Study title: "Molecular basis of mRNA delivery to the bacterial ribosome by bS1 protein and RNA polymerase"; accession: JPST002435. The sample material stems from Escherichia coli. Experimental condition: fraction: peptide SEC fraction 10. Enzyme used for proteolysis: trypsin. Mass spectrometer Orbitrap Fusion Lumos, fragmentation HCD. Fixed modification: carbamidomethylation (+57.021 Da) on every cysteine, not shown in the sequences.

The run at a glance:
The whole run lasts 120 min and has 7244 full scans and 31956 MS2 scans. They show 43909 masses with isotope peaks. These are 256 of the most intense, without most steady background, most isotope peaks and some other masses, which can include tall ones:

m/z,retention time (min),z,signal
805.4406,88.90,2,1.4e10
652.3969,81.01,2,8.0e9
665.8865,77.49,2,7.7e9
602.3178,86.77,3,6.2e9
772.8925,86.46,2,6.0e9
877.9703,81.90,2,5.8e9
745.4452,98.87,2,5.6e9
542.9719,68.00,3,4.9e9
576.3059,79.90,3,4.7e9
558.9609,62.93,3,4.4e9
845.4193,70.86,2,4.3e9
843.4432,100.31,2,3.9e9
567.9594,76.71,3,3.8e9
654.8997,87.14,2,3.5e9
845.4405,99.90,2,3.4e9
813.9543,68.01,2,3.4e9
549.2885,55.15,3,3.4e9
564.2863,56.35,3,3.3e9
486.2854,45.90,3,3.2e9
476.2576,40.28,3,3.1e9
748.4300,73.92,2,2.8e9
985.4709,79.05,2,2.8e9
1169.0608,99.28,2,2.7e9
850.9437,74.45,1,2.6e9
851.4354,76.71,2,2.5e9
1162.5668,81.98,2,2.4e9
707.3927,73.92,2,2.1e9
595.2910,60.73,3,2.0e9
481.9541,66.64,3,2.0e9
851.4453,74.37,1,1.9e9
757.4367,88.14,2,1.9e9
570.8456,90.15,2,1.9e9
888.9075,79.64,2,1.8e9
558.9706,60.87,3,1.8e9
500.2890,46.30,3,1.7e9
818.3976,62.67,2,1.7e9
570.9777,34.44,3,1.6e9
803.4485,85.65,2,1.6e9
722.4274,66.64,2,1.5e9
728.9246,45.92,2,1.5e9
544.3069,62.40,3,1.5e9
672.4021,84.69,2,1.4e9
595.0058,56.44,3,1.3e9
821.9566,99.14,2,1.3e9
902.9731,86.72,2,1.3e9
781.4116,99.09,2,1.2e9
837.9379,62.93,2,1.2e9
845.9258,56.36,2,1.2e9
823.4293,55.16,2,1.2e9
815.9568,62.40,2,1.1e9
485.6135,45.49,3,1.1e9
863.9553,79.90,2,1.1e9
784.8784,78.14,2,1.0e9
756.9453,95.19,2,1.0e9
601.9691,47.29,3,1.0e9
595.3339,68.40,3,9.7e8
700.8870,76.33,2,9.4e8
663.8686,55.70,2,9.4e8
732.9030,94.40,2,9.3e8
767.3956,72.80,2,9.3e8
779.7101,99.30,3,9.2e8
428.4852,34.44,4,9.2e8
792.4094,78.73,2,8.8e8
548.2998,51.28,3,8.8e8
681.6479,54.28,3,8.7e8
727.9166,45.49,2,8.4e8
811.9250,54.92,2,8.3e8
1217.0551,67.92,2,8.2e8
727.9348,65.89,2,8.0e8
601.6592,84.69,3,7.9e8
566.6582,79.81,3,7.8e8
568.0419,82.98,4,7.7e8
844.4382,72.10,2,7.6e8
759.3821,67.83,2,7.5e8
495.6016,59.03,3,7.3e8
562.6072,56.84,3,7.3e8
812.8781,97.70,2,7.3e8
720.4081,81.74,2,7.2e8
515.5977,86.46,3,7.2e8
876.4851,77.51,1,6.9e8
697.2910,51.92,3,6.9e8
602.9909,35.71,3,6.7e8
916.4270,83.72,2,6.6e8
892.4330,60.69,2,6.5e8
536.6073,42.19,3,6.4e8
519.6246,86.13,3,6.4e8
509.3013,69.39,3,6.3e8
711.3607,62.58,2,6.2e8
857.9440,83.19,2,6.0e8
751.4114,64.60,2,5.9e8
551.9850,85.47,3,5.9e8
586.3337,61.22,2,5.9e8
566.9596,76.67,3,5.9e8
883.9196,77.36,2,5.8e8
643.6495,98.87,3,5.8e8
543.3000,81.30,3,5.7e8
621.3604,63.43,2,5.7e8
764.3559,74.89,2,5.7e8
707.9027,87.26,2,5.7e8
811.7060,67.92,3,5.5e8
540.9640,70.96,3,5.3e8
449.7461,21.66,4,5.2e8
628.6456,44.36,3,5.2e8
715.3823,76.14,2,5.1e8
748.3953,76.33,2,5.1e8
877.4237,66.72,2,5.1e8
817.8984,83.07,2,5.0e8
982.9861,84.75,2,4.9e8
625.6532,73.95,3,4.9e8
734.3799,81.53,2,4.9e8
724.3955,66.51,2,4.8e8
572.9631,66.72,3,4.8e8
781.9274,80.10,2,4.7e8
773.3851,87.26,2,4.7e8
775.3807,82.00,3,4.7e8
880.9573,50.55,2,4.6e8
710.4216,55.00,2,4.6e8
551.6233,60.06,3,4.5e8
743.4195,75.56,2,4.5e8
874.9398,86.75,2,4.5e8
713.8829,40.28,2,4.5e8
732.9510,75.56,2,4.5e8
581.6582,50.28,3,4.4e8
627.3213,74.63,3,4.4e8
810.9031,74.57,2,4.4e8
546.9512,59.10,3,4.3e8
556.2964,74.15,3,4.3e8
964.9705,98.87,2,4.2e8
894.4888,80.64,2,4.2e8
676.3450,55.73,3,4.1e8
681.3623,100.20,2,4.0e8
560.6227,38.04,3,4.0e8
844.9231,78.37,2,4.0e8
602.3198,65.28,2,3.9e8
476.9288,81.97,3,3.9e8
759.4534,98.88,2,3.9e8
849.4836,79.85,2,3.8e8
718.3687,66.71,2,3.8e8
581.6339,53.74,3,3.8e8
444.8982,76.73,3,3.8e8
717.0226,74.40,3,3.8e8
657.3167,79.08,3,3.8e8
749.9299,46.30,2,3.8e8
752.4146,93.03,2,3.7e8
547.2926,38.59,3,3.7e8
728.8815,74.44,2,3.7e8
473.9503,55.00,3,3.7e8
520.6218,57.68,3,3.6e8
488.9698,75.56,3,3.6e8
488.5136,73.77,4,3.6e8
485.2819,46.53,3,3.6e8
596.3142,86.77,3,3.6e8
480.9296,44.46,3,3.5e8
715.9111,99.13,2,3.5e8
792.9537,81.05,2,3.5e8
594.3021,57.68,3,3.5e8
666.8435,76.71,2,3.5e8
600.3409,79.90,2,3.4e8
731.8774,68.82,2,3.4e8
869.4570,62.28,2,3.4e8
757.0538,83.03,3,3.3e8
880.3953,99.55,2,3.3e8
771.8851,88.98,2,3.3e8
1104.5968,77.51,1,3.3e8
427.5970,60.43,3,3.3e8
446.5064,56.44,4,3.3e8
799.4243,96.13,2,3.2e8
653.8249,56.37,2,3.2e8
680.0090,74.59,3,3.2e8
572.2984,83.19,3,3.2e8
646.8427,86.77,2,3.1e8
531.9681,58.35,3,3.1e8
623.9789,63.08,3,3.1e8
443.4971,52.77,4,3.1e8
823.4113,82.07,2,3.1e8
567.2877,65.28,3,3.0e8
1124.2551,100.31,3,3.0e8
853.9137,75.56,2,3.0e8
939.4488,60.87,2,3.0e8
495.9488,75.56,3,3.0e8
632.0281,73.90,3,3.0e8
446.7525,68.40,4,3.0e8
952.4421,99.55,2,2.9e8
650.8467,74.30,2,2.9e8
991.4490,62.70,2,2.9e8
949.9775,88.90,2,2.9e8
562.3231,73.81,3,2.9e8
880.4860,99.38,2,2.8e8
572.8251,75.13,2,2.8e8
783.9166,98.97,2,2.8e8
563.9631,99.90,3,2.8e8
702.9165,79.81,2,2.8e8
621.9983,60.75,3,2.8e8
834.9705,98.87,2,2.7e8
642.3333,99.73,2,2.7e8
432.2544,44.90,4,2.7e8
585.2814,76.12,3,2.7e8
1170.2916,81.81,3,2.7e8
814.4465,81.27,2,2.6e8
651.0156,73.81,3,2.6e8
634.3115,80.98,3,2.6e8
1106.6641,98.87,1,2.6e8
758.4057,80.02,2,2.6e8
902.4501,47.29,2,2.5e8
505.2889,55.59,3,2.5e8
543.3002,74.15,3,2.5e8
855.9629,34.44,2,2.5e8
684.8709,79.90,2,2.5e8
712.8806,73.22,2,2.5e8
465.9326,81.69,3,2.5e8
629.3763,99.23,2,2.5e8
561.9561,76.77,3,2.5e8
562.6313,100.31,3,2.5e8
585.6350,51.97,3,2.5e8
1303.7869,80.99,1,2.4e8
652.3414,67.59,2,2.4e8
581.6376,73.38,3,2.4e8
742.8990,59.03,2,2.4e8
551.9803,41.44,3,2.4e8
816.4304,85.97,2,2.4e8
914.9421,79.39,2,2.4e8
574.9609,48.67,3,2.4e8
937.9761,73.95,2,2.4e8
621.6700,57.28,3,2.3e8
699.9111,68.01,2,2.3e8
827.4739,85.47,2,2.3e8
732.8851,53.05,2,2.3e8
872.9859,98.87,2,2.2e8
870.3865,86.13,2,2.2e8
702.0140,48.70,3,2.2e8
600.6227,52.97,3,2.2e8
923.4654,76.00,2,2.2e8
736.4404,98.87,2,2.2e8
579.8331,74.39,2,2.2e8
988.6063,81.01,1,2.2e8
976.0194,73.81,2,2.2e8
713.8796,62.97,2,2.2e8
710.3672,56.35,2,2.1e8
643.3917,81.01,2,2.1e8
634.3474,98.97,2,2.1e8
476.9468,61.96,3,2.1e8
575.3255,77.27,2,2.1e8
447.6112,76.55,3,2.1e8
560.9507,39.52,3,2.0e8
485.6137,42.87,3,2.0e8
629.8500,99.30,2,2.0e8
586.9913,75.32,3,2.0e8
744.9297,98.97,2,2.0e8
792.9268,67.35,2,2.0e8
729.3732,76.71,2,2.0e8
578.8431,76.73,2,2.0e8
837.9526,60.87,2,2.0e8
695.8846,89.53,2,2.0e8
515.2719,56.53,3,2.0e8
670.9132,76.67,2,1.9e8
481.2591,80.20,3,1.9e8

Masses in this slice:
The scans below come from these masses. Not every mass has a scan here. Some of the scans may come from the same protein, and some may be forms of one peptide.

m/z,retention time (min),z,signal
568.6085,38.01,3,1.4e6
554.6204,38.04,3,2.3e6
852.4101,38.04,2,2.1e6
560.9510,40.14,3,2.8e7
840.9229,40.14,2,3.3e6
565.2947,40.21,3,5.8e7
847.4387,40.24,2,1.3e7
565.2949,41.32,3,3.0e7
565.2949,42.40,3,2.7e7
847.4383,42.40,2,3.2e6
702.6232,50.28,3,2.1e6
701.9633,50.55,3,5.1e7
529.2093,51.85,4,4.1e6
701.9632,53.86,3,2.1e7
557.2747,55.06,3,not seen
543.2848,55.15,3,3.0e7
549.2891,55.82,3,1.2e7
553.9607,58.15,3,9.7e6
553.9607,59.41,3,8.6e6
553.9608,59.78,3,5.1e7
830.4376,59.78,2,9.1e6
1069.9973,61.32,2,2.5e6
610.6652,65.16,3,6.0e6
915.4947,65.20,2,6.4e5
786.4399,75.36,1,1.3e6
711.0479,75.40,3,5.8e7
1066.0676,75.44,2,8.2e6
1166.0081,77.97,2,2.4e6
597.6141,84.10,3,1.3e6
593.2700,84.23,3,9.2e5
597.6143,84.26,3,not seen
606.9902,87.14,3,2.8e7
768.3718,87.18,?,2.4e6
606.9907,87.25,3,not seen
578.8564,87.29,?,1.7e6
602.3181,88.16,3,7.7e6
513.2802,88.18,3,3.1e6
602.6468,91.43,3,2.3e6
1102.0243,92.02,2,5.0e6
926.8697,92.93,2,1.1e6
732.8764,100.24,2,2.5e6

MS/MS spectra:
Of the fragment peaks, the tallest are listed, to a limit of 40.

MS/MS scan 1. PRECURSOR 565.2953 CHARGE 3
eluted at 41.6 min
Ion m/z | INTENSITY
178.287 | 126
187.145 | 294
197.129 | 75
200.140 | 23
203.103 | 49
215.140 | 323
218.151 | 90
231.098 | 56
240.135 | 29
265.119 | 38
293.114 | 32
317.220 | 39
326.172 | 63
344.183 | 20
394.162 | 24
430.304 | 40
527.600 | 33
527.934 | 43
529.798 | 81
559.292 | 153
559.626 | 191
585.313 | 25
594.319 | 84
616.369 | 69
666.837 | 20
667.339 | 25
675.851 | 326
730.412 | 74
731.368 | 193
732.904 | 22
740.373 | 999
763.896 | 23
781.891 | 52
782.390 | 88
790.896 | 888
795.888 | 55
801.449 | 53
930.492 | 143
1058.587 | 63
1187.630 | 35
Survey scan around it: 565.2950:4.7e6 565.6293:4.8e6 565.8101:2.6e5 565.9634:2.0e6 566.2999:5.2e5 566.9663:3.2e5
Fragment matches: none
Rank 1: unknown

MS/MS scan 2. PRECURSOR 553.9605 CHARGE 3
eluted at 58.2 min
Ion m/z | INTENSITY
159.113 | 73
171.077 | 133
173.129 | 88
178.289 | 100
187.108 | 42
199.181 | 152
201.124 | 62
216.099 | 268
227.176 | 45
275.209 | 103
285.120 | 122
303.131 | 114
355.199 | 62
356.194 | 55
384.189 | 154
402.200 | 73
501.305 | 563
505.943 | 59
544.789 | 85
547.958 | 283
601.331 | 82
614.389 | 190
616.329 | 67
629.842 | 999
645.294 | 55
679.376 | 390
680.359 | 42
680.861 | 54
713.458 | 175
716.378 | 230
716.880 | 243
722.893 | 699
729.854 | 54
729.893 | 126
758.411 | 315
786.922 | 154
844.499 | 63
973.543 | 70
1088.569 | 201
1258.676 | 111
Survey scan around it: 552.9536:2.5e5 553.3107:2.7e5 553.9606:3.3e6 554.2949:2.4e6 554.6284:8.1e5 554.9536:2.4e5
Fragment matches: none
Rank 1: no confident match

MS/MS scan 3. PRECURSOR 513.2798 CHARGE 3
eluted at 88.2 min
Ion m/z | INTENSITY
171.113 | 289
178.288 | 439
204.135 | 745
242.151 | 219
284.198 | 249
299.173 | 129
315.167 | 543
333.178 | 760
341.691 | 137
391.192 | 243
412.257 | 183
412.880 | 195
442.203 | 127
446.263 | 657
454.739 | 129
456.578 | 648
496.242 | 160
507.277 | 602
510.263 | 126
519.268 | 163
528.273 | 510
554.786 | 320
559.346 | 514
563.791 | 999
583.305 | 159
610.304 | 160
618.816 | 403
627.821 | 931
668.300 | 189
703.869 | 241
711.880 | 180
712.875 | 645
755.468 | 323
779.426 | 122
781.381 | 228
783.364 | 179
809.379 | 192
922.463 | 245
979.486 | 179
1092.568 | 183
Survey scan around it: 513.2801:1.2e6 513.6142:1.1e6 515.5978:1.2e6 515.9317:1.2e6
Fragment matches: y2 (204.135), y3 (333.178), y4 (446.263), y5 (559.346), y7 (755.468), y8++ (454.739), y9++ (528.273), y10++ (563.791), y11++ (627.821), y12+++ (456.578), y13++ (712.875), b2 (171.113), b3 (284.198), b4 (412.257), b7 (783.364), b9 (979.486), b10 (1092.568), y3-H2O (315.167), y9-H2O++ (519.268), y10-H2O++ (554.786), y11-H2O++ (618.816), y13-H2O++ (703.869), precursor-H2O+++ (507.277), internal IQ (242.151), internal GIQ (299.173)
Rank 1: LGIQAFEPVLIEGK, carrying an aluminium ion in place of three protons (+23.958 Da) at an undetermined site
How sure: 0.90
Alternative assignments: nothing close
From: DNA-directed RNA polymerase subunit beta' (rpoC, P0A8T8)

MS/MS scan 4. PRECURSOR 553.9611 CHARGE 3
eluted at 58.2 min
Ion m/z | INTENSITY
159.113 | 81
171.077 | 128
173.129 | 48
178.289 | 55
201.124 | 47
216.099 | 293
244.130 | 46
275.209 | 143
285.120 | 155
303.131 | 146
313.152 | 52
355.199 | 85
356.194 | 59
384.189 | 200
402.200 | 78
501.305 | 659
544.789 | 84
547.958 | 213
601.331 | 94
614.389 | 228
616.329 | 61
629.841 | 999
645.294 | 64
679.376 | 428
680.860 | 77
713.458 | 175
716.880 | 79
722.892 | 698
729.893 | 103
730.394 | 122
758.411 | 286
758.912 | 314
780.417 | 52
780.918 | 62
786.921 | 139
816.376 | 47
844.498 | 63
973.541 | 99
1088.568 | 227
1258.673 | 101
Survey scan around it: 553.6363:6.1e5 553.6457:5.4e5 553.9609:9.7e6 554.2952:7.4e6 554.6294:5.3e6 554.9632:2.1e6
Fragment matches: none
Rank 1: none found

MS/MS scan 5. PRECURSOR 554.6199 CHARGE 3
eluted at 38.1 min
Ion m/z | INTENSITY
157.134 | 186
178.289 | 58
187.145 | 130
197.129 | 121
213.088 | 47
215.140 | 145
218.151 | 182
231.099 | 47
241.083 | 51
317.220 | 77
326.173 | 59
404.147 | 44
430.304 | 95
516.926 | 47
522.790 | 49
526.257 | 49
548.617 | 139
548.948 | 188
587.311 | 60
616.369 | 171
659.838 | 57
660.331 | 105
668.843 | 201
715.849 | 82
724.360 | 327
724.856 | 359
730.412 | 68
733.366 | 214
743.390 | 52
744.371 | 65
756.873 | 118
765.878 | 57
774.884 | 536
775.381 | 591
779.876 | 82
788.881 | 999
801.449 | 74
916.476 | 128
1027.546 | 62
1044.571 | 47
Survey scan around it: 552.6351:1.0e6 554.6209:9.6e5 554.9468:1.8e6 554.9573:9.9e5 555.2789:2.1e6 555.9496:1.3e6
Fragment matches: y2 (218.151), y3 (317.220), y4 (430.304), y6 (616.369), y7 (730.412), y8 (801.449), y9 (916.476), y10 (1044.571), y10++ (522.790), y11++ (587.311), y12++ (668.843), y13++ (724.360), y14++ (774.884), y14+++ (516.926), b2 (215.140), b3 (326.173), y10-NH3 (1027.546), y12-H2O++ (659.838), y12-NH3++ (660.331), y13-NH3++ (715.849), y14-H2O++ (765.878), b2-H2O (197.129), a2 (187.145), precursor-H2O+++ (548.617), precursor-NH3+++ (548.948), internal TE(-h2o) (213.088), internal E(-h2o)YE (404.147), y13++ M+1 (724.856), y14++ M+1 (775.381)
Rank 1: ITE(-h2o)YEKDANGELVAK
How sure: 0.65
Alternative assignments: IT(-h2o)EYEKDANGELVAK - 0.15; ITEYE(-h2o)KDANGELVAK - 0.05
Too few site-determining ions to place the modification firmly.
From: DNA-directed RNA polymerase subunit beta' (rpoC, P0A8T8)

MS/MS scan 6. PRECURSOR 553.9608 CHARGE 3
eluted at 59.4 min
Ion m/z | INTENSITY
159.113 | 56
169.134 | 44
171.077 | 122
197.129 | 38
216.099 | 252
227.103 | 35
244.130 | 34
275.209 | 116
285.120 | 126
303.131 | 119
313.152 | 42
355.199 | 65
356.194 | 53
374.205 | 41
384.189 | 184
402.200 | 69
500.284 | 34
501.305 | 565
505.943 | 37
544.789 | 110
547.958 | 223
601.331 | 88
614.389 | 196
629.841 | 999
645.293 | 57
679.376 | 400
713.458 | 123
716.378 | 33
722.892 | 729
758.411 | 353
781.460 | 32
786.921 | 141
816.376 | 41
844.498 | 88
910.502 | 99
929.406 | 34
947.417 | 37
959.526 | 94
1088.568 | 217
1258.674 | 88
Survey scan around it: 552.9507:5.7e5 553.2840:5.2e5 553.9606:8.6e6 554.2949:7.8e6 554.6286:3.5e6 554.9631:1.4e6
Fragment matches: none
Rank 1: not identified

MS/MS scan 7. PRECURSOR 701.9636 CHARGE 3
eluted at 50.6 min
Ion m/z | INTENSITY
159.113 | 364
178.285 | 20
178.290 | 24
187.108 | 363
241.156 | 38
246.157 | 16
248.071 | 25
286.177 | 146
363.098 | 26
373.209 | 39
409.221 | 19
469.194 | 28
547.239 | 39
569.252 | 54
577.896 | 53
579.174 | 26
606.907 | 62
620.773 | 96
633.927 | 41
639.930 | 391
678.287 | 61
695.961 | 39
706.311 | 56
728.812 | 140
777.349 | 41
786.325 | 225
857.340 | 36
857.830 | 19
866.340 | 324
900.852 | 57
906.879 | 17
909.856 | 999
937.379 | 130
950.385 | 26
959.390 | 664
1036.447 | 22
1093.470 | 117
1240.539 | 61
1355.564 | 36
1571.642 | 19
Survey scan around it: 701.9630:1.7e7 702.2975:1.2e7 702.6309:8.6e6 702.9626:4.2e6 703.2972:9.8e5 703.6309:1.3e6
Fragment matches: y2 (246.157), y3 (409.221), y4 (569.252), y5 (706.311), y6 (777.349), y7 (937.379), y7++ (469.194), y8 (1036.447), y9 (1093.470), y9++ (547.239), y10 (1240.539), y10++ (620.773), y11 (1355.564), y11++ (678.287), y12++ (728.812), y13 (1571.642), y13++ (786.325), y14++ (866.340), y15++ (909.856), y15+++ (606.907), y16++ (959.390), y16+++ (639.930), b2 (187.108), b3 (286.177), b4 (373.209), y14-H2O++ (857.340), y14-NH3++ (857.830), y15-H2O++ (900.852), y16-H2O++ (950.385), a2 (159.113), precursor-H2O+++ (695.961), internal SC (248.071), internal SCD (363.098)
Rank 1: SVVSCDTDFGVCAHCYGR(me)
How sure: 0.90
Alternative assignments: nothing close
From: DNA-directed RNA polymerase subunit beta' (rpoC, P0A8T8)

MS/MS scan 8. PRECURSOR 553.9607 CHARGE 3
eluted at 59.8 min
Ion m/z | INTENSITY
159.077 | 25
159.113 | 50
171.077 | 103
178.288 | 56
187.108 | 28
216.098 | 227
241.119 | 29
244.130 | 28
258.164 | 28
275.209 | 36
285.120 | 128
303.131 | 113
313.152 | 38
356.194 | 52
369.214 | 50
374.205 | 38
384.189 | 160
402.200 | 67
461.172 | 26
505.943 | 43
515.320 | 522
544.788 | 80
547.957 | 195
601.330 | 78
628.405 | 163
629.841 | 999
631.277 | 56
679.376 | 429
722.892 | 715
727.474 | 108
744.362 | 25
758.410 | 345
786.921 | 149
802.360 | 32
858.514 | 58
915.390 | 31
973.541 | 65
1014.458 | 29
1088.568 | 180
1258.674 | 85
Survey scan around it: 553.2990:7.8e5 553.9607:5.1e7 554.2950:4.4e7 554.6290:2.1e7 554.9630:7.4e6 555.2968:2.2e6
Fragment matches: y2 (275.209), y4 (515.320), y4++ (258.164), y5 (628.405), y6 (727.474), y7 (858.514), y8 (973.541), y9 (1088.568), y9++ (544.788), y10++ (601.330), y11 (1258.674), y11++ (629.841), y12++ (679.376), y13++ (722.892), y14++ (758.410), y14+++ (505.943), y15++ (786.921), b3 (216.098), b4 (303.131), b5 (402.200), b9 (802.360), b4-H2O (285.120), b5-H2O (384.189), b10-H2O (915.390), b11-H2O (1014.458), a5 (374.205), precursor-H2O+++ (547.957), internal AS (159.077), internal SV-CO (159.113), internal SV (187.108), internal PE(me) (241.119), internal SVG (244.130), internal PE(me)K (369.214), internal DDMV (461.172)
Rank 1: SGASVGIDDMVIPE(me)KK
How sure: 0.85
Alternative assignments: another sequence or form - 0.15
From: DNA-directed RNA polymerase subunit beta' (rpoC, P0A8T8)

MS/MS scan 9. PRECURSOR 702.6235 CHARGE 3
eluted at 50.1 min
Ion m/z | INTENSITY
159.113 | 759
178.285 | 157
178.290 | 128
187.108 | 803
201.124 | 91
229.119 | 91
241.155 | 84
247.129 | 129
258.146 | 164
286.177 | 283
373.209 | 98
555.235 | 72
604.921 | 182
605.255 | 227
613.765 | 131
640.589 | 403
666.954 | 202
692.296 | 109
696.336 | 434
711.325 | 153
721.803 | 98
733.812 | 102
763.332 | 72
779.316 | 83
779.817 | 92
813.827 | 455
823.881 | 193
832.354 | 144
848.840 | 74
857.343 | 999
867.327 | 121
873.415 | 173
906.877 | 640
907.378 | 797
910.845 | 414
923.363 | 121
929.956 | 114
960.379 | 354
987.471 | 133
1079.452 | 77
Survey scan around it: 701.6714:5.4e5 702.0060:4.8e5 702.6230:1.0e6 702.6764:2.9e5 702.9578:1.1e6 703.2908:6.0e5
Fragment matches: none
Rank 1: unassigned

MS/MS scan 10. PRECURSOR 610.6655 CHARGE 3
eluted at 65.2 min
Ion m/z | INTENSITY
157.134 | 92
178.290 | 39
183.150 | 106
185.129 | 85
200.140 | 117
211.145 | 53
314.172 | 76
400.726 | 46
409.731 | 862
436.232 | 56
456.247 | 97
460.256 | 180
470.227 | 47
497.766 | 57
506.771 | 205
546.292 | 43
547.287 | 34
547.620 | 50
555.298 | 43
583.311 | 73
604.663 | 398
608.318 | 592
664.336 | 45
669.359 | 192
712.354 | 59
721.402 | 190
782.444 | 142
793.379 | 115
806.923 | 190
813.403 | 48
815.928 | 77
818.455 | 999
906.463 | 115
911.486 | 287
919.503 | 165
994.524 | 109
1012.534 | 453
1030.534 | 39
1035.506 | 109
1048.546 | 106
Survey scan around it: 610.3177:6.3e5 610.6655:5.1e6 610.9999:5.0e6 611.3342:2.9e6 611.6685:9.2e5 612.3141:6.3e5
Fragment matches: y3 (436.232), y5 (608.318), y6 (721.402), y7 (818.455), y7++ (409.731), y8 (919.503), y8++ (460.256), y9 (1048.546), y15++ (815.928), b2 (200.140), b7 (669.359), b8 (782.444), b9 (911.486), b9++ (456.247), b10 (1012.534), b10++ (506.771), b11++ (555.298), y7-H2O++ (400.726), y9-H2O (1030.534), y15-H2O++ (806.923), b10-H2O (994.524), b10-H2O++ (497.766), b11-H2O++ (546.292), precursor-H2O+++ (604.663), internal PI-CO (183.150), internal PI (211.145), internal PDGSI (470.227), internal PDGSII (583.311)
Rank 1: AKPDGSIIETPITANFR
How sure: 0.99
Alternative assignments: nothing close
From: DNA-directed RNA polymerase subunit beta' (rpoC, P0A8T8)

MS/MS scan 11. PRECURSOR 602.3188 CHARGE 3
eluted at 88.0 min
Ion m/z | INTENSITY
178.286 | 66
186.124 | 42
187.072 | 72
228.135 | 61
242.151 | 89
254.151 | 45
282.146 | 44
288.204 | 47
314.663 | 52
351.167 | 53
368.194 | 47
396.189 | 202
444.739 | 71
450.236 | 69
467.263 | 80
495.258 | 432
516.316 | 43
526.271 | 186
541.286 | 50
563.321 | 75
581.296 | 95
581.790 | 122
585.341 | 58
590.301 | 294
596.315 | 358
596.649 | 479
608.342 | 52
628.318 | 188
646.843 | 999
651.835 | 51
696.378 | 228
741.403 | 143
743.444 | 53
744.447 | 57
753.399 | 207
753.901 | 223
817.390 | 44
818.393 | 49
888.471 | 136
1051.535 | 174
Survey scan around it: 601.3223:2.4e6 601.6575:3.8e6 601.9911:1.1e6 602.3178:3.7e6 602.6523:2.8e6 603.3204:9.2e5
Fragment matches: y5 (541.286), y6 (628.318), y6++ (314.663), y7 (741.403), y8 (888.471), y8++ (444.739), y9 (1051.535), y9++ (526.271), y10++ (590.301), y11++ (646.843), y12++ (696.378), y13++ (753.399), b2 (187.072), y10-H2O++ (581.296), y10-NH3++ (581.790), b3-H2O (282.146), b4-H2O (396.189), b5-H2O (495.258), b6-H2O (608.342), precursor-H2O+++ (596.315), precursor-NH3+++ (596.649), internal LN (228.135), internal LQ (242.151), y13++ M+1 (753.901)
Rank 1: EGLNVLQYFISTHGAR
How sure: 0.99
Alternative assignments: nothing close
From: DNA-directed RNA polymerase subunit beta' (rpoC, P0A8T8)

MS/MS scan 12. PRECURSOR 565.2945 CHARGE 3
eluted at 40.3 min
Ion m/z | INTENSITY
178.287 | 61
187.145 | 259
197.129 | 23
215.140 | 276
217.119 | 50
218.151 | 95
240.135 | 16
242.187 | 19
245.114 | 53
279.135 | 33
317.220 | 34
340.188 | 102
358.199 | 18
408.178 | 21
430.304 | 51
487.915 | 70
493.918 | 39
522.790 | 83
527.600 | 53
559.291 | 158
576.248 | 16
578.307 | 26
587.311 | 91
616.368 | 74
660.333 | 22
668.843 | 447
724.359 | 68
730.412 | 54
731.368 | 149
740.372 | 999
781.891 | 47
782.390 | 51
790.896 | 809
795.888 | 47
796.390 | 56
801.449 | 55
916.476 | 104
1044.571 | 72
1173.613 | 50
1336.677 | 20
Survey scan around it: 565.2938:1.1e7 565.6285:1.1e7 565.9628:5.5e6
Fragment matches: y2 (218.151), y3 (317.220), y4 (430.304), y6 (616.368), y7 (730.412), y8 (801.449), y9 (916.476), y10 (1044.571), y10++ (522.790), y11 (1173.613), y11++ (587.311), y12 (1336.677), y12++ (668.843), y13++ (740.372), y13+++ (493.918), y14++ (790.896), y14+++ (527.600), b2 (215.140), b3 (358.199), y11-H2O++ (578.307), y12-NH3++ (660.333), y13-H2O++ (731.368), y14-H2O++ (781.891), y14-NH3++ (782.390), b2-H2O (197.129), b3-H2O (340.188), a2 (187.145), precursor-H2O+++ (559.291), internal TE(me)-CO (217.119), internal TE(me) (245.114), internal TE(me)Y (408.178)
Rank 1: ITE(me)YEKDANGELVAK
How sure: 0.90
Alternative assignments: nothing close
From: DNA-directed RNA polymerase subunit beta' (rpoC, P0A8T8)

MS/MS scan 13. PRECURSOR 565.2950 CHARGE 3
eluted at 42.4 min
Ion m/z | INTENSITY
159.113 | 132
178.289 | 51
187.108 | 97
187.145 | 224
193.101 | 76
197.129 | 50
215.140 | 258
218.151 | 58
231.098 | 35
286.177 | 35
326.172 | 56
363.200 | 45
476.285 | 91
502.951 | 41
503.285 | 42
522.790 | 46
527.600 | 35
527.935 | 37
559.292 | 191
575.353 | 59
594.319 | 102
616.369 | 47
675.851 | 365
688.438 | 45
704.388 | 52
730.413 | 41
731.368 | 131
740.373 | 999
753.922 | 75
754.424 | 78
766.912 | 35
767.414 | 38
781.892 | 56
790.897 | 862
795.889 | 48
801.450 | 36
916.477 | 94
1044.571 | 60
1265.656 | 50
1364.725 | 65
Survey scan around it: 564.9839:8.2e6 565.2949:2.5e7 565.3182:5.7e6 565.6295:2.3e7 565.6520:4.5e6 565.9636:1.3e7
The same precursor as scan 12, but 2 min later. A modification may sit on another residue here, which would move the fragments between the two sites. The peaks in common include that scan's y7, y8, y9, y10, y10++, y13++, y14++ and y14+++.
Fragment matches: y2 (218.151), y3++ (159.113), y6 (616.369), y7 (730.413), y8 (801.450), y9 (916.477), y10 (1044.571), y10++ (522.790), y11++ (594.319), y12++ (675.851), y13++ (740.373), y14++ (790.897), y14+++ (527.600), b2 (215.140), y13-H2O++ (731.368), y14-H2O++ (781.892), b2-H2O (197.129), b3-H2O (326.172), a2 (187.145), precursor-H2O+++ (559.292), internal TE (231.098), y14+++ M+1 (527.935)
Rank 1: ITEYE(me)KDANGELVAK
How sure: 0.90
Alternative assignments: nothing close
From: DNA-directed RNA polymerase subunit beta' (rpoC, P0A8T8)

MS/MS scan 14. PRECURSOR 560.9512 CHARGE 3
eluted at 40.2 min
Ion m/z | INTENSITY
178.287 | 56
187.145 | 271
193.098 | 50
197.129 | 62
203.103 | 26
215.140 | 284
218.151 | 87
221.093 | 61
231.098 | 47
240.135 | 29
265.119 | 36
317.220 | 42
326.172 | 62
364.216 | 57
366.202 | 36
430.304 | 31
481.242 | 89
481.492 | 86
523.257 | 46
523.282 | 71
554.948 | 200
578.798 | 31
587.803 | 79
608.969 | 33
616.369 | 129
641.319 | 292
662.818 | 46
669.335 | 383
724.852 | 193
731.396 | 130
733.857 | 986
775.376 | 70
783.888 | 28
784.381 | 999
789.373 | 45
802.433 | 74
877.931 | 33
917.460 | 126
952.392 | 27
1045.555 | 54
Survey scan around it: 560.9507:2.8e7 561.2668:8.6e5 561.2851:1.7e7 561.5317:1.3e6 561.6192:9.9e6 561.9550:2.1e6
Compared with scan 12, this peptide measures about 13.03 Da lighter. Recurring here: that scan's b2, y2, y3, y4 and y6. Shifted by that mass, divided by the ion's charge: that scan's y13++ to 733.857, y14++ to 784.381, y14+++ to 523.257.
Fragment matches: y2 (218.151), y3 (317.220), y4 (430.304), y6 (616.369), y7 (731.396), y7++ (366.202), y8 (802.433), y9 (917.460), y10 (1045.555), y10++ (523.282), y11++ (587.803), y12++ (669.335), y13++ (733.857), y14++ (784.381), y14+++ (523.257), b2 (215.140), y11-H2O++ (578.798), y13-H2O++ (724.852), y14-H2O++ (775.376), b2-H2O (197.129), b3-H2O (326.172), a2 (187.145), precursor-H2O+++ (554.948), internal TE-CO (203.103), internal TE (231.098)
Rank 1: ITEYEKDAN(deam)GELVAK
How sure: 0.99
Alternative assignments: nothing close
From: DNA-directed RNA polymerase subunit beta' (rpoC, P0A8T8)

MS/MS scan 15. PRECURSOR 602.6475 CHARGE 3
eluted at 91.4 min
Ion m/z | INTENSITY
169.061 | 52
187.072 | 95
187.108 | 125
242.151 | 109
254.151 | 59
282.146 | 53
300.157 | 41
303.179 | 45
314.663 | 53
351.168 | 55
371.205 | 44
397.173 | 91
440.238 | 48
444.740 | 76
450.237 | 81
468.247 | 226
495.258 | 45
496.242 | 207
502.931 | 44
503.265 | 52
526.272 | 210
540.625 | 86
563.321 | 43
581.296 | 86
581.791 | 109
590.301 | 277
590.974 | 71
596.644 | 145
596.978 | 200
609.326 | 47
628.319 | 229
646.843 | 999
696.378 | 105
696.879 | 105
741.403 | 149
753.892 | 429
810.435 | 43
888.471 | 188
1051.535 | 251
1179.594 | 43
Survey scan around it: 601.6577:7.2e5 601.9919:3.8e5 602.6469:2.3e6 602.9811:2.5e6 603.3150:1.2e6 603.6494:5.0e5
Compared with scan 11, the neutral mass is about 0.99 Da heavier. The peaks in common include scan 11's y7, y8, y8++, y9, y9++, y10++, y11++ and y12++. Moved by the same mass, divided by the ion's charge: that scan's y13++ to 753.892.
Fragment matches: y3 (303.179), y4 (440.238), y6 (628.319), y6++ (314.663), y7 (741.403), y7++ (371.205), y8 (888.471), y8++ (444.740), y9 (1051.535), y9++ (526.272), y10 (1179.594), y10++ (590.301), y11++ (646.843), y12++ (696.378), y13++ (753.892), y13+++ (502.931), y14++ (810.435), y14+++ (540.625), b2 (187.072), b3 (300.157), y10-H2O++ (581.296), y10-NH3++ (581.791), b2-H2O (169.061), b3-H2O (282.146), b4-H2O (397.173), b5-H2O (496.242), b6-H2O (609.326), precursor-H2O+++ (596.644), internal LQ (242.151), y13+++ M+1 (503.265), precursor-H2O+++ M+1 (596.978), y12++ M+1 (696.879)
Rank 1: EGLN(deam)VLQYFISTHGAR
How sure: 0.99
Alternative assignments: nothing close
From: DNA-directed RNA polymerase subunit beta' (rpoC, P0A8T8)

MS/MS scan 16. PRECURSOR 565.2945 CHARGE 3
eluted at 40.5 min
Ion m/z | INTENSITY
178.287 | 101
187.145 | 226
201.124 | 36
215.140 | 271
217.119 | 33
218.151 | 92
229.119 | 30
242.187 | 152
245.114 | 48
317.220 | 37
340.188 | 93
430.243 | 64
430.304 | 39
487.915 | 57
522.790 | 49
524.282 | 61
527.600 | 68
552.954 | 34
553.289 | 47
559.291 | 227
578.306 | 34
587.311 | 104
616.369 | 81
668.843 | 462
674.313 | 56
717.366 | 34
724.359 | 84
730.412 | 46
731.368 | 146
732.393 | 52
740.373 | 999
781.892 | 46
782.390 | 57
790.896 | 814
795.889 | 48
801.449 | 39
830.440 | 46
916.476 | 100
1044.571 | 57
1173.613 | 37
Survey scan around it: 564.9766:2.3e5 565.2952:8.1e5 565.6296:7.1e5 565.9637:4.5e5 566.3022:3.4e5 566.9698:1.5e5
Same precursor as scan 12 and at about the same time. The peaks in common include scan 12's y10, y10++, y11, y11++, y12++, y13++, y14++ and y14+++.
Fragment matches: y2 (218.151), y3 (317.220), y4 (430.304), y6 (616.369), y7 (730.412), y8 (801.449), y9 (916.476), y10 (1044.571), y10++ (522.790), y11 (1173.613), y11++ (587.311), y12++ (668.843), y13++ (740.373), y14++ (790.896), y14+++ (527.600), b2 (215.140), y2-NH3 (201.124), y11-H2O++ (578.306), y13-H2O++ (731.368), y14-H2O++ (781.892), y14-NH3++ (782.390), b3-H2O (340.188), a2 (187.145), precursor-H2O+++ (559.291), internal TE(me)-CO (217.119), internal TE(me) (245.114)
Rank 1: ITE(me)YEKDANGELVAK
How sure: 0.90
Alternative assignments: nothing close
From: DNA-directed RNA polymerase subunit beta' (rpoC, P0A8T8)

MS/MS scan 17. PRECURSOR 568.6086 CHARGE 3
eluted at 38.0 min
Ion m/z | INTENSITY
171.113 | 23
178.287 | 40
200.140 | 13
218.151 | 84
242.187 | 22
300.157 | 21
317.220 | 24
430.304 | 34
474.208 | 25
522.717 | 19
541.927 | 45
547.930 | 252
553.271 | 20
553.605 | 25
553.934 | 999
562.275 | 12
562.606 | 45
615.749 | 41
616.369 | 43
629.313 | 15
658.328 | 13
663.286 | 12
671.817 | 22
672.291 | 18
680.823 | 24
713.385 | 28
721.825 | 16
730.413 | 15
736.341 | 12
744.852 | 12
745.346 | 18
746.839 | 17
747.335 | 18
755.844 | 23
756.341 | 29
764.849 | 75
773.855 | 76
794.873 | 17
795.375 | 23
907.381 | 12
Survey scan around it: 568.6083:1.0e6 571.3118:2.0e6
Relative to scan 13, this peptide measures about 9.94 Da heavier. Shared peaks include scan 13's y2, y6 and y7. Shifted by that mass, divided by the ion's charge: scan 13's y12++ to 680.823, y13++ to 745.346.
Fragment matches: y2 (218.151), y3 (317.220), y4 (430.304), y6 (616.369), y7 (730.413), y12++ (680.823), y13++ (745.346), y2-H2O (200.140), y7-NH3 (713.385), y12-H2O++ (671.817), y13-H2O++ (736.341), precursor-H2O+++ (562.606)
Rank 1: ITEYEKDANGELVAK with an aluminium ion in place of three protons (+23.958 Da) (unlocalised)
How sure: 0.90
Alternative assignments: nothing close
From: DNA-directed RNA polymerase subunit beta' (rpoC, P0A8T8)

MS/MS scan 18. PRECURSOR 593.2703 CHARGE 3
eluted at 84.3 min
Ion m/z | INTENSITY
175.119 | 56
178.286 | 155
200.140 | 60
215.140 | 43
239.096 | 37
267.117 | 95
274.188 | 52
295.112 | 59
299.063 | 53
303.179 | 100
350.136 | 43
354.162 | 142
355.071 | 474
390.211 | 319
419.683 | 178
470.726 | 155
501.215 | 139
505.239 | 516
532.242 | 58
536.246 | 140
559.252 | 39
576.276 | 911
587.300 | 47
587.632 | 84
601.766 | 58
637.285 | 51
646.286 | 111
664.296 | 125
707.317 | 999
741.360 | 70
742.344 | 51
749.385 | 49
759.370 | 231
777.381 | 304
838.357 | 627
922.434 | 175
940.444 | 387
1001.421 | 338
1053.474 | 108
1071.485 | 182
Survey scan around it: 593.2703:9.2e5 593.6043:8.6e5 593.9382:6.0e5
Fragment matches: y1 (175.119), y3 (303.179), y4 (390.211), y5 (505.239), y6 (576.276), y7 (707.317), y7++ (354.162), y8 (838.357), y8++ (419.683), y9 (1001.421), y9++ (501.215), b6 (664.296), b7 (777.381), b8 (940.444), b9 (1071.485), b5-H2O (559.252), b6-H2O (646.286), b7-H2O (759.370), b8-H2O (922.434), b9-H2O (1053.474), a2 (200.140), a7 (749.385), internal YM-CO (267.117), internal YM (295.112), internal SFN(deam) (350.136)
Rank 1: QVSFN(deam)SIYMMADSGAR
How sure: 0.60
Alternative assignments: Q(deam)VSFNSIYMMADSGAR - 0.35
Too few site-determining ions to place the modification firmly.
From: DNA-directed RNA polymerase subunit beta' (rpoC, P0A8T8)

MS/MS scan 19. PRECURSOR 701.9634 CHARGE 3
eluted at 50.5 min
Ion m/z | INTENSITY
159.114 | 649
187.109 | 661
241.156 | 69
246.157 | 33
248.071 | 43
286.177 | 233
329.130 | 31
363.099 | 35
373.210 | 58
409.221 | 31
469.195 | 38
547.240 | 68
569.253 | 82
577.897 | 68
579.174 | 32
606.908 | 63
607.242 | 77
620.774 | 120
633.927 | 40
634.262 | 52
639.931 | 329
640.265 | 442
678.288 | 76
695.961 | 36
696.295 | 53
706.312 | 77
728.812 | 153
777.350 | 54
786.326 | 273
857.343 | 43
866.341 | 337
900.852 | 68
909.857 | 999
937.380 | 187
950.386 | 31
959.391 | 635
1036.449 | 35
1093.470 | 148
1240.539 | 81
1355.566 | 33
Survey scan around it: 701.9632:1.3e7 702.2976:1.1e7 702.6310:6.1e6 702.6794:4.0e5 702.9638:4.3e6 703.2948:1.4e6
The same precursor as scan 7 and at about the same time. Recurring here: that scan's y11++, y12++, y13++, y14++, y15++, y15+++, y16++ and y16+++.
Fragment matches: y2 (246.157), y3 (409.221), y4 (569.253), y5 (706.312), y6 (777.350), y7 (937.380), y7++ (469.195), y8 (1036.449), y9 (1093.470), y9++ (547.240), y10 (1240.539), y10++ (620.774), y11 (1355.566), y11++ (678.288), y12++ (728.812), y13++ (786.326), y14++ (866.341), y15++ (909.857), y15+++ (606.908), y16++ (959.391), y16+++ (639.931), b2 (187.109), b3 (286.177), b4 (373.210), y14-H2O++ (857.343), y15-H2O++ (900.852), y16-H2O++ (950.386), a2 (159.114), precursor-H2O+++ (695.961), precursor-NH3+++ (696.295), internal SC (248.071), internal SCD (363.099), y15+++ M+1 (607.242), y16+++ M+1 (640.265)
Rank 1: SVVSCDTDFGVCAHCYGR(me)
How sure: 0.90
Alternative assignments: nothing close
From: DNA-directed RNA polymerase subunit beta' (rpoC, P0A8T8)

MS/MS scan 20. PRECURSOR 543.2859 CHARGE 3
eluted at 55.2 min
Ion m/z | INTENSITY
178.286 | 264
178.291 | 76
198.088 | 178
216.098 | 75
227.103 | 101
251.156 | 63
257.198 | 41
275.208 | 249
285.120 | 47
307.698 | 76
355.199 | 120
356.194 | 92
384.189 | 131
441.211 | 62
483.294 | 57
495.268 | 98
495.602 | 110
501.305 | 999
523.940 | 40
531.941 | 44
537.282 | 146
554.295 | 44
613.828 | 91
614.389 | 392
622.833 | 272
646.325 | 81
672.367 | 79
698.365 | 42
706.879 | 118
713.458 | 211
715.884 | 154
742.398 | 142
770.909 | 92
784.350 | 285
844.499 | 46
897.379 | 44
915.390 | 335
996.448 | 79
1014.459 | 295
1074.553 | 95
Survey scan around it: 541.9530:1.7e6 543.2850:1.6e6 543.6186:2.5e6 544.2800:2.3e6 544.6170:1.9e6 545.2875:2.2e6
Compared with scan 8, this peptide measures about 32.02 Da lighter. Recurring here: scan 8's b3 and y2. Moved by the same mass, divided by the ion's charge: that scan's y13++ to 706.879, y14++ to 742.398, y14+++ to 495.268, y15++ to 770.909.
Fragment matches: y2 (275.208), y4 (501.305), y4++ (251.156), y5 (614.389), y5++ (307.698), y6 (713.458), y7 (844.499), y9 (1074.553), y11++ (622.833), y12++ (672.367), y13++ (706.879), y14++ (742.398), y14+++ (495.268), y15++ (770.909), b3 (216.098), b4 (285.120), b5 (384.189), b6 (441.211), b7 (554.295), b9 (784.350), b10 (915.390), b11 (1014.459), y2-H2O (257.198), y4-H2O (483.294), y11-H2O++ (613.828), y13-NH3++ (698.365), b3-H2O (198.088), b10-H2O (897.379), b11-H2O (996.448), a5 (356.194), precursor-H2O+++ (537.282), internal PE (227.103), internal PEK (355.199), y14+++ M+1 (495.602)
Rank 1: SGAS(-h2o)VGIDDMVIPEKK
How sure: 0.85
Alternative assignments: another sequence or form - 0.15
From: DNA-directed RNA polymerase subunit beta' (rpoC, P0A8T8)

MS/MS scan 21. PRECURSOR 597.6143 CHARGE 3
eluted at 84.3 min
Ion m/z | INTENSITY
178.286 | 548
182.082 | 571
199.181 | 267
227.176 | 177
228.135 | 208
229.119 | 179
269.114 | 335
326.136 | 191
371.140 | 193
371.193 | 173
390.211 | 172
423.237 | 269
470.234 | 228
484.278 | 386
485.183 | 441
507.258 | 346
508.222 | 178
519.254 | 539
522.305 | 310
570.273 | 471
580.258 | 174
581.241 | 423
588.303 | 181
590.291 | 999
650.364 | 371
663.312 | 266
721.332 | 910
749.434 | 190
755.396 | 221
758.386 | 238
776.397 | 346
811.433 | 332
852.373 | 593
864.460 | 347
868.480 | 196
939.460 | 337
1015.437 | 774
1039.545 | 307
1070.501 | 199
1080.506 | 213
Fragment matches: none
Rank 1: unknown

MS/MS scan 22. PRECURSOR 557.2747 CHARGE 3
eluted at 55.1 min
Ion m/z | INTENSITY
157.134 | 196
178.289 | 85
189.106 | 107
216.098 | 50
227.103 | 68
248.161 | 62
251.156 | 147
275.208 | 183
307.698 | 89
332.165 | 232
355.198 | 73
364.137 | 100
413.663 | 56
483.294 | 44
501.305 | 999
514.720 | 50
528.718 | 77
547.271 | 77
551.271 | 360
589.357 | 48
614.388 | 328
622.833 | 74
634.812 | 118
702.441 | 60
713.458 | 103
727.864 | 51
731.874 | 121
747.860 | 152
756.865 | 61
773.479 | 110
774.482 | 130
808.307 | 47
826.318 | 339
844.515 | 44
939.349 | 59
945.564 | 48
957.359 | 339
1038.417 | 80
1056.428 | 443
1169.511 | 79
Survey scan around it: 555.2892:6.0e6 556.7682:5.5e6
Fragment matches: y2 (275.208), y4 (501.305), y4++ (251.156), y5 (614.388), y5++ (307.698), y6 (713.458), y11++ (634.812), y13++ (727.864), b3 (216.098), b9 (826.318), b10 (957.359), b11 (1056.428), b12 (1169.511), y4-H2O (483.294), b9-H2O (808.307), b10-H2O (939.349), b11-H2O (1038.417), precursor-H2O+++ (551.271), internal PE (227.103), internal PEK (355.198)
Rank 1: SGASVGIDDMVIPEKK with an aluminium ion in place of three protons (+23.958 Da) (unlocalised)
How sure: 0.40
Alternative assignments: another sequence or form - 0.60
From: DNA-directed RNA polymerase subunit beta' (rpoC, P0A8T8), if the peptide is right

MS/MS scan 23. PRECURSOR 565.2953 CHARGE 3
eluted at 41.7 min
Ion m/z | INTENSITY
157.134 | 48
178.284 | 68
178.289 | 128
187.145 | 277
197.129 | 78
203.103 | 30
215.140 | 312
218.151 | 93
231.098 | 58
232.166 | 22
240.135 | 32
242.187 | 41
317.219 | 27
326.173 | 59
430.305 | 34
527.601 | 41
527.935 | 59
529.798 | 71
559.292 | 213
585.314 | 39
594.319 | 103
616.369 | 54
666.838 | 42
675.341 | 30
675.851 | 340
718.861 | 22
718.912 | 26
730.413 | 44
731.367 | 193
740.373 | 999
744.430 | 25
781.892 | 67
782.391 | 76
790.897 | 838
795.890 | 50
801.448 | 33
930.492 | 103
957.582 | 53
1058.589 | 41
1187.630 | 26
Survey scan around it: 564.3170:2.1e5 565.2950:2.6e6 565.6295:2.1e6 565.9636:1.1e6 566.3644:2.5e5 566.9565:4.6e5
Fragment matches: none
Rank 1: unknown

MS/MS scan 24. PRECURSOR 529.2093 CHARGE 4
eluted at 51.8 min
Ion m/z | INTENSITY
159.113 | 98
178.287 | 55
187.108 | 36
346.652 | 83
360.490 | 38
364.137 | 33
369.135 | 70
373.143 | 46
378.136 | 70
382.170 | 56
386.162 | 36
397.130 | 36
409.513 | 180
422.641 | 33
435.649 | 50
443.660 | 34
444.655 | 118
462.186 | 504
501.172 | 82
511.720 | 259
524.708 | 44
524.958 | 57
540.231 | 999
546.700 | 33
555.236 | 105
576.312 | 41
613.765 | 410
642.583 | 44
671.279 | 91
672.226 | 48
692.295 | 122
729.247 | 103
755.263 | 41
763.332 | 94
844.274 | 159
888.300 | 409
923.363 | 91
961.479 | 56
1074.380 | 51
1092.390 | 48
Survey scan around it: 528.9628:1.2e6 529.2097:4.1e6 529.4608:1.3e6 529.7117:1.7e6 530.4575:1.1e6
Fragment matches: y4 (555.236), y5 (692.295), y5++ (346.652), y6 (763.332), y6++ (382.170), y7 (923.363), y7++ (462.186), y8++ (511.720), y9++ (540.231), y9+++ (360.490), y10++ (613.765), y10+++ (409.513), y11++ (671.279), b2 (187.108), b6 (672.226), b8 (888.300), b10 (1092.390), b7-H2O (755.263), b10-H2O (1074.380), a2 (159.113), precursor-H2O++++ (524.708), precursor-NH3++++ (524.958), internal CAH (369.135)
Rank 1: SVVSCDTDFGVCAHCYGR and an aluminium ion in place of three protons (+23.958 Da), position not fixed by the fragments
How sure: 0.90
Alternative assignments: nothing close
From: DNA-directed RNA polymerase subunit beta' (rpoC, P0A8T8)

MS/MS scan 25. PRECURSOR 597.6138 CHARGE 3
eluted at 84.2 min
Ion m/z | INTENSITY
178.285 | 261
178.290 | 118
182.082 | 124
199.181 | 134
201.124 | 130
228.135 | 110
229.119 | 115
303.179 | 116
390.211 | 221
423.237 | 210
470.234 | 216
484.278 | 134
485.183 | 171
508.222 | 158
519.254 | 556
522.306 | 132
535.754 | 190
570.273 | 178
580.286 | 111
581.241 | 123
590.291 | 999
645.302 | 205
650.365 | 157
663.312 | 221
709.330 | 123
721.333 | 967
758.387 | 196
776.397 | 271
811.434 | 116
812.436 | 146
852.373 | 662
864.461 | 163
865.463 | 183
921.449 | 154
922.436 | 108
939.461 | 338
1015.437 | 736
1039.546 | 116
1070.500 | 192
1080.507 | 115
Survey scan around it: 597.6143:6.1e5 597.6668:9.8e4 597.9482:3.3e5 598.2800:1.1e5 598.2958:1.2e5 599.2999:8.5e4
Fragment matches: none
Rank 1: not identified

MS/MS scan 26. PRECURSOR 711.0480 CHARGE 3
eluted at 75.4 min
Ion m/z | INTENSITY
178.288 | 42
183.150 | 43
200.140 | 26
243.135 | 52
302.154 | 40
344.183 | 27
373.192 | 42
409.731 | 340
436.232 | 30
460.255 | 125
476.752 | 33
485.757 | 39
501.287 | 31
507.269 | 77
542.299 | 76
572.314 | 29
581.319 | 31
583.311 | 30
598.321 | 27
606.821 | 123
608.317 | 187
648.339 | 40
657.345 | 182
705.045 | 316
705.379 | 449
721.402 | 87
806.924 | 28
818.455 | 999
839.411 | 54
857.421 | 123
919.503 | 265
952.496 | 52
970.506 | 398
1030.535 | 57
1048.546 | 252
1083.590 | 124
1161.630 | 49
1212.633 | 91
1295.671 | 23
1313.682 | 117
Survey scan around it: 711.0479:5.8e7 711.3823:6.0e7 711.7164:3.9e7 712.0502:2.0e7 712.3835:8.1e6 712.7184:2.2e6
Against scan 10, this peptide measures about 301.15 Da heavier. The peaks in common include that scan's y3, y5, y6, y7, y7++, y8, y8++ and y9. Shifted by that mass, divided by the ion's charge: scan 10's b2 to 501.287 (b5 here), b7 to 970.506 (b10 here), b8 to 1083.590 (b11 here), b9 to 1212.633 (b12 here), b9++ to 606.821 (b12++ here).
Fragment matches: y3 (436.232), y4 (507.269), y5 (608.317), y6 (721.402), y7 (818.455), y7++ (409.731), y8 (919.503), y8++ (460.255), y9 (1048.546), y10 (1161.630), y10++ (581.319), b3 (302.154), b4 (373.192), b5 (501.287), b9 (857.421), b10 (970.506), b10++ (485.757), b11 (1083.590), b11++ (542.299), b12 (1212.633), b12++ (606.821), b13 (1313.682), b13++ (657.345), y9-H2O (1030.535), y10-H2O++ (572.314), y15-H2O++ (806.924), b9-H2O (839.411), b10-H2O (952.496), b10-H2O++ (476.752), b13-H2O (1295.671), b13-H2O++ (648.339), precursor-H2O+++ (705.045), precursor-NH3+++ (705.379), internal AK (200.140), internal IE (243.135), internal IET (344.183), internal PDGSII (583.311)
Rank 1: GLMAKPDGSIIETPITANFR
How sure: 0.99
Alternative assignments: nothing close
From: DNA-directed RNA polymerase subunit beta' (rpoC, P0A8T8)

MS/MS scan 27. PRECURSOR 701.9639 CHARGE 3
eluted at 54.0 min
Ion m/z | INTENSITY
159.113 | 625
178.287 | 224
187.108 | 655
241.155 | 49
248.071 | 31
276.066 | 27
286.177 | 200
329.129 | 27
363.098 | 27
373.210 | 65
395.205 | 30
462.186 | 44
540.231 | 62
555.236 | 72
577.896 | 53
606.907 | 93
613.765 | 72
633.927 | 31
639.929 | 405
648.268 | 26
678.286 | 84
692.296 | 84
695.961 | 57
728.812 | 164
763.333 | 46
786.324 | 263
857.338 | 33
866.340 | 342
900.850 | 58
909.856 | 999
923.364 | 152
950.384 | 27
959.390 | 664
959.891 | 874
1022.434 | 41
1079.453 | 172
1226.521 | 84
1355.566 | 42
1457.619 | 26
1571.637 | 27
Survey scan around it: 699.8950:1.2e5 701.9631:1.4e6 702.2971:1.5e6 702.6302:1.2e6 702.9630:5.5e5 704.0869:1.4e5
Fragment matches: none
Rank 1: none found

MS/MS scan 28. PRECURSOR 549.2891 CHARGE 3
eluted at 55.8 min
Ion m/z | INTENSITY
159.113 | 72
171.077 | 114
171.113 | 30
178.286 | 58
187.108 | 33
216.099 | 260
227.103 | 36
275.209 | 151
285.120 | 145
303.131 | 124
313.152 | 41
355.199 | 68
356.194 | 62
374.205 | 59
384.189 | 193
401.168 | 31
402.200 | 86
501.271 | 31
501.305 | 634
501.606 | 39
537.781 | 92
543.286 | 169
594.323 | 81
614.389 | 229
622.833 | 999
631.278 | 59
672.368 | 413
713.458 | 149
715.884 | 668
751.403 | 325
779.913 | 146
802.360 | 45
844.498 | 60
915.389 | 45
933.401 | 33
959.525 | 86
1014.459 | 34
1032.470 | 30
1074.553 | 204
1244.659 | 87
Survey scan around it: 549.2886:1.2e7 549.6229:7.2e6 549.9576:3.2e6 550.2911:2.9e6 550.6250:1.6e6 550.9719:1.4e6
Against scan 8, the neutral mass is about 14.01 Da lighter. Recurring here: that scan's b3, b4, b5, b9 and y2. Moved by the same mass: scan 8's y4 to 501.305, y5 to 614.389, y6 to 713.458, y7 to 844.498, y8 to 959.525.
Fragment matches: y2 (275.209), y4 (501.305), y5 (614.389), y6 (713.458), y7 (844.498), y8 (959.525), y9 (1074.553), y9++ (537.781), y10++ (594.323), y11 (1244.659), y11++ (622.833), y12++ (672.368), y13++ (715.884), y14++ (751.403), y14+++ (501.271), y15++ (779.913), b3 (216.099), b4 (303.131), b5 (402.200), b9 (802.360), b10 (933.401), b11 (1032.470), b4-H2O (285.120), b5-H2O (384.189), b10-H2O (915.389), b11-H2O (1014.459), a5 (374.205), precursor-H2O+++ (543.286), internal SV-CO (159.113), internal GI (171.113), internal SV (187.108), internal PE (227.103), internal PEK (355.199), internal GIDD (401.168), y14+++ M+1 (501.606)
Rank 1: SGASVGIDDMVIPEKK
How sure: 0.99
Alternative assignments: nothing close
From: DNA-directed RNA polymerase subunit beta' (rpoC, P0A8T8)

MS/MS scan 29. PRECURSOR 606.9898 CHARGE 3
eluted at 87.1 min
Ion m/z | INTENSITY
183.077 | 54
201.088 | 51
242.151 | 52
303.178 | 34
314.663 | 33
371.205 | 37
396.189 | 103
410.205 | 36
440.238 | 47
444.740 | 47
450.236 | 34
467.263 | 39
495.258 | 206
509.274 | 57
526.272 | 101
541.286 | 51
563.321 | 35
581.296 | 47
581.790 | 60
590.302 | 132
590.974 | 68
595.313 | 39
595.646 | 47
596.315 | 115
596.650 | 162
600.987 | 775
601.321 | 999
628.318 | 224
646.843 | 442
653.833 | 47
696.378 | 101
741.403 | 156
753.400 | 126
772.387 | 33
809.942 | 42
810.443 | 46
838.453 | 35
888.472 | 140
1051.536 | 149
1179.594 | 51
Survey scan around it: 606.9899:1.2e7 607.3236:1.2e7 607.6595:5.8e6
Against scan 11, this peptide measures about 14.01 Da heavier. The peaks in common include scan 11's y8, y8++, y9, y9++, y10++, y11++, y12++ and y13++. Moved by the same mass: that scan's b2 to 201.088.
Fragment matches: y3 (303.178), y4 (440.238), y5 (541.286), y6 (628.318), y6++ (314.663), y7 (741.403), y7++ (371.205), y8 (888.472), y8++ (444.740), y9 (1051.536), y9++ (526.272), y10 (1179.594), y10++ (590.302), y11++ (646.843), y12++ (696.378), y13++ (753.400), y14++ (809.942), y15++ (838.453), b2 (201.088), y10-H2O++ (581.296), y10-NH3++ (581.790), b2-H2O (183.077), b4-H2O (410.205), b5-H2O (509.274), precursor-H2O+++ (600.987), precursor-NH3+++ (601.321), internal LQ (242.151), y14++ M+1 (810.443)
Rank 1: E(me)GLNVLQYFISTHGAR
How sure: 0.90
Alternative assignments: nothing close
From: DNA-directed RNA polymerase subunit beta' (rpoC, P0A8T8)

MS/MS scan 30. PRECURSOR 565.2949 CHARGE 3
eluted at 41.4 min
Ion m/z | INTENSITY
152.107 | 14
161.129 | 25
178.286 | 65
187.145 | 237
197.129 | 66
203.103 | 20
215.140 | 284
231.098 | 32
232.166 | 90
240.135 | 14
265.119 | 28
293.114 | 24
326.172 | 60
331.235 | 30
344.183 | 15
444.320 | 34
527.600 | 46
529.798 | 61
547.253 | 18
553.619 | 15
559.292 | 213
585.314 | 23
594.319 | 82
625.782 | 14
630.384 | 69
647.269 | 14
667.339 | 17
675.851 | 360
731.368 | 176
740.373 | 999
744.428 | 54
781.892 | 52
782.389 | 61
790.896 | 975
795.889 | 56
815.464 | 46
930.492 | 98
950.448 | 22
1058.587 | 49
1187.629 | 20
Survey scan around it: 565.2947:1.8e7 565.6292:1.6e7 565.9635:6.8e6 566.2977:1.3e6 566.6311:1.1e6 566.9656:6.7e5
Fragment matches: none
Rank 1: unidentified

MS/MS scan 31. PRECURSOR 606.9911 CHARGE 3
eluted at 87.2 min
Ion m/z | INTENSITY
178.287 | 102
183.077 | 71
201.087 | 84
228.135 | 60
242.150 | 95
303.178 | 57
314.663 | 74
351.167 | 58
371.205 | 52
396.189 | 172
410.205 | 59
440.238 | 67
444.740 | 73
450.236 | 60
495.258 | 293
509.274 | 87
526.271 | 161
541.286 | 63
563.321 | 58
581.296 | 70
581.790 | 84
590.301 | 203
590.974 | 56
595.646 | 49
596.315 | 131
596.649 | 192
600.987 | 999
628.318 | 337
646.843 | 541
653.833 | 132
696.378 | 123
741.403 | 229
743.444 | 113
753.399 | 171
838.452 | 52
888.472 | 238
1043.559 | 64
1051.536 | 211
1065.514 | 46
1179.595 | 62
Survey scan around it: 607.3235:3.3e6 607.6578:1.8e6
The same precursor as scan 29 and at about the same time. Recurring here: that scan's y9, y9++, y10, y10++, y11++, y12++, y13++ and y15++.
Fragment matches: y3 (303.178), y4 (440.238), y5 (541.286), y6 (628.318), y6++ (314.663), y7 (741.403), y7++ (371.205), y8 (888.472), y8++ (444.740), y9 (1051.536), y9++ (526.271), y10 (1179.595), y10++ (590.301), y11++ (646.843), y12++ (696.378), y13++ (753.399), y15++ (838.452), b2 (201.087), y10-H2O++ (581.296), y10-NH3++ (581.790), b2-H2O (183.077), b4-H2O (410.205), b5-H2O (509.274), precursor-H2O+++ (600.987), internal LN (228.135), internal LQ (242.150)
Rank 1: E(me)GLNVLQYFISTHGAR
How sure: 0.90
Alternative assignments: nothing close
From: DNA-directed RNA polymerase subunit beta' (rpoC, P0A8T8)

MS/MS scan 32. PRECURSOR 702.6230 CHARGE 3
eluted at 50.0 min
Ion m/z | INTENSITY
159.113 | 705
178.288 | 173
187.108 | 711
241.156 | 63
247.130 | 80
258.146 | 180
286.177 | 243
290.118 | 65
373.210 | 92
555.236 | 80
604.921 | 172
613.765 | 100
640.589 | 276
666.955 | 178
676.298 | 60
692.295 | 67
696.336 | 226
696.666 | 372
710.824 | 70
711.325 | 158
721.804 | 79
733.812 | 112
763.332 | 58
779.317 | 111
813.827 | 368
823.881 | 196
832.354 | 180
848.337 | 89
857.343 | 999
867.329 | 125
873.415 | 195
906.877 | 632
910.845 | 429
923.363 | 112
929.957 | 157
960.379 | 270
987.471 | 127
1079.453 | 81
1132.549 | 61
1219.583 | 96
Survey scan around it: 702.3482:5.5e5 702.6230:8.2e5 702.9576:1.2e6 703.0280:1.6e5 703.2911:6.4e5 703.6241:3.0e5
Fragment matches: none
Rank 1: no confident match

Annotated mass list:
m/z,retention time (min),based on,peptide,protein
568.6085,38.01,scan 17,"ITEYEKDANGELVAK plus an aluminium ion in place of three protons (+23.958 Da), site not determined",rpoC
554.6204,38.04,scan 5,ITE(-h2o)YEKDANGELVAK (site uncertain),rpoC
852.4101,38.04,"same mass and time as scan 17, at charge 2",ITEYEKDANGELVAK with an aluminium ion in place of three protons (+23.958 Da); the site is not settled,rpoC
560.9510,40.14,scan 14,ITEYEKDAN(deam)GELVAK,rpoC
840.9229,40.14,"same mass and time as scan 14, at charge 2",ITEYEKDAN(deam)GELVAK,rpoC
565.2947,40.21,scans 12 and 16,ITE(me)YEKDANGELVAK,rpoC
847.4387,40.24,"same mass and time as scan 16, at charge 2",ITE(me)YEKDANGELVAK,rpoC
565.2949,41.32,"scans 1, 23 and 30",not assigned,-
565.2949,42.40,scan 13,ITEYE(me)KDANGELVAK,rpoC
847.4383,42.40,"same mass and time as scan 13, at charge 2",ITEYE(me)KDANGELVAK,rpoC
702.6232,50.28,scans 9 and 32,not assigned,-
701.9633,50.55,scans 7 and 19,SVVSCDTDFGVCAHCYGR(me),rpoC
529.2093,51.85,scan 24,SVVSCDTDFGVCAHCYGR with an aluminium ion in place of three protons (+23.958 Da) (unlocalised),rpoC
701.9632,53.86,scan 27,not assigned,-
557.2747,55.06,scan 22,"SGASVGIDDMVIPEKK, carrying an aluminium ion in place of three protons (+23.958 Da) at an undetermined site (only a guess)","rpoC, if the peptide is right"
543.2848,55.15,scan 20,SGAS(-h2o)VGIDDMVIPEKK,rpoC
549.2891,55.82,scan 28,SGASVGIDDMVIPEKK,rpoC
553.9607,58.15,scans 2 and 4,not assigned,-
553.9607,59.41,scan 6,not assigned,-
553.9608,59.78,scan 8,SGASVGIDDMVIPE(me)KK,rpoC
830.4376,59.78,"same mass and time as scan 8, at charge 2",SGASVGIDDMVIPE(me)KK,rpoC
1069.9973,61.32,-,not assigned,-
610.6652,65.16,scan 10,AKPDGSIIETPITANFR,rpoC
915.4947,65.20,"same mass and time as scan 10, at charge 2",AKPDGSIIETPITANFR,rpoC
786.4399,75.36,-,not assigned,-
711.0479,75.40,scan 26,GLMAKPDGSIIETPITANFR,rpoC
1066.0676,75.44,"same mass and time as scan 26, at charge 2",GLMAKPDGSIIETPITANFR,rpoC
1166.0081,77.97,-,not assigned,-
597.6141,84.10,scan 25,not assigned,-
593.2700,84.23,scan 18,QVSFN(deam)SIYMMADSGAR (site uncertain),rpoC
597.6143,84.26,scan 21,not assigned,-
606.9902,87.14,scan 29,E(me)GLNVLQYFISTHGAR,rpoC
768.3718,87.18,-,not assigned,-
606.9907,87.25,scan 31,E(me)GLNVLQYFISTHGAR,rpoC
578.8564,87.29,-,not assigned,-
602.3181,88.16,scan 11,EGLNVLQYFISTHGAR,rpoC
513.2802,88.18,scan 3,"LGIQAFEPVLIEGK, carrying an aluminium ion in place of three protons (+23.958 Da) at an undetermined site",rpoC
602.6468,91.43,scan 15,EGLN(deam)VLQYFISTHGAR,rpoC
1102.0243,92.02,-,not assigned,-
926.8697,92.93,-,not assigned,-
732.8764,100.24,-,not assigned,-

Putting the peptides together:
- Scans 3, 5, 7, 8, 10, 11, 12, 13, 14, 15, 16, 17, 18, 19, 20, 24, 26, 28, 29 and 31: 8 peptides of DNA-directed RNA polymerase subunit beta' (rpoC, P0A8T8). These scans cover residues 432-445, 552-566, 635-650, 716-731, 745-780 and 884-901 of its 1407 residues. Scan 22 may belong here too.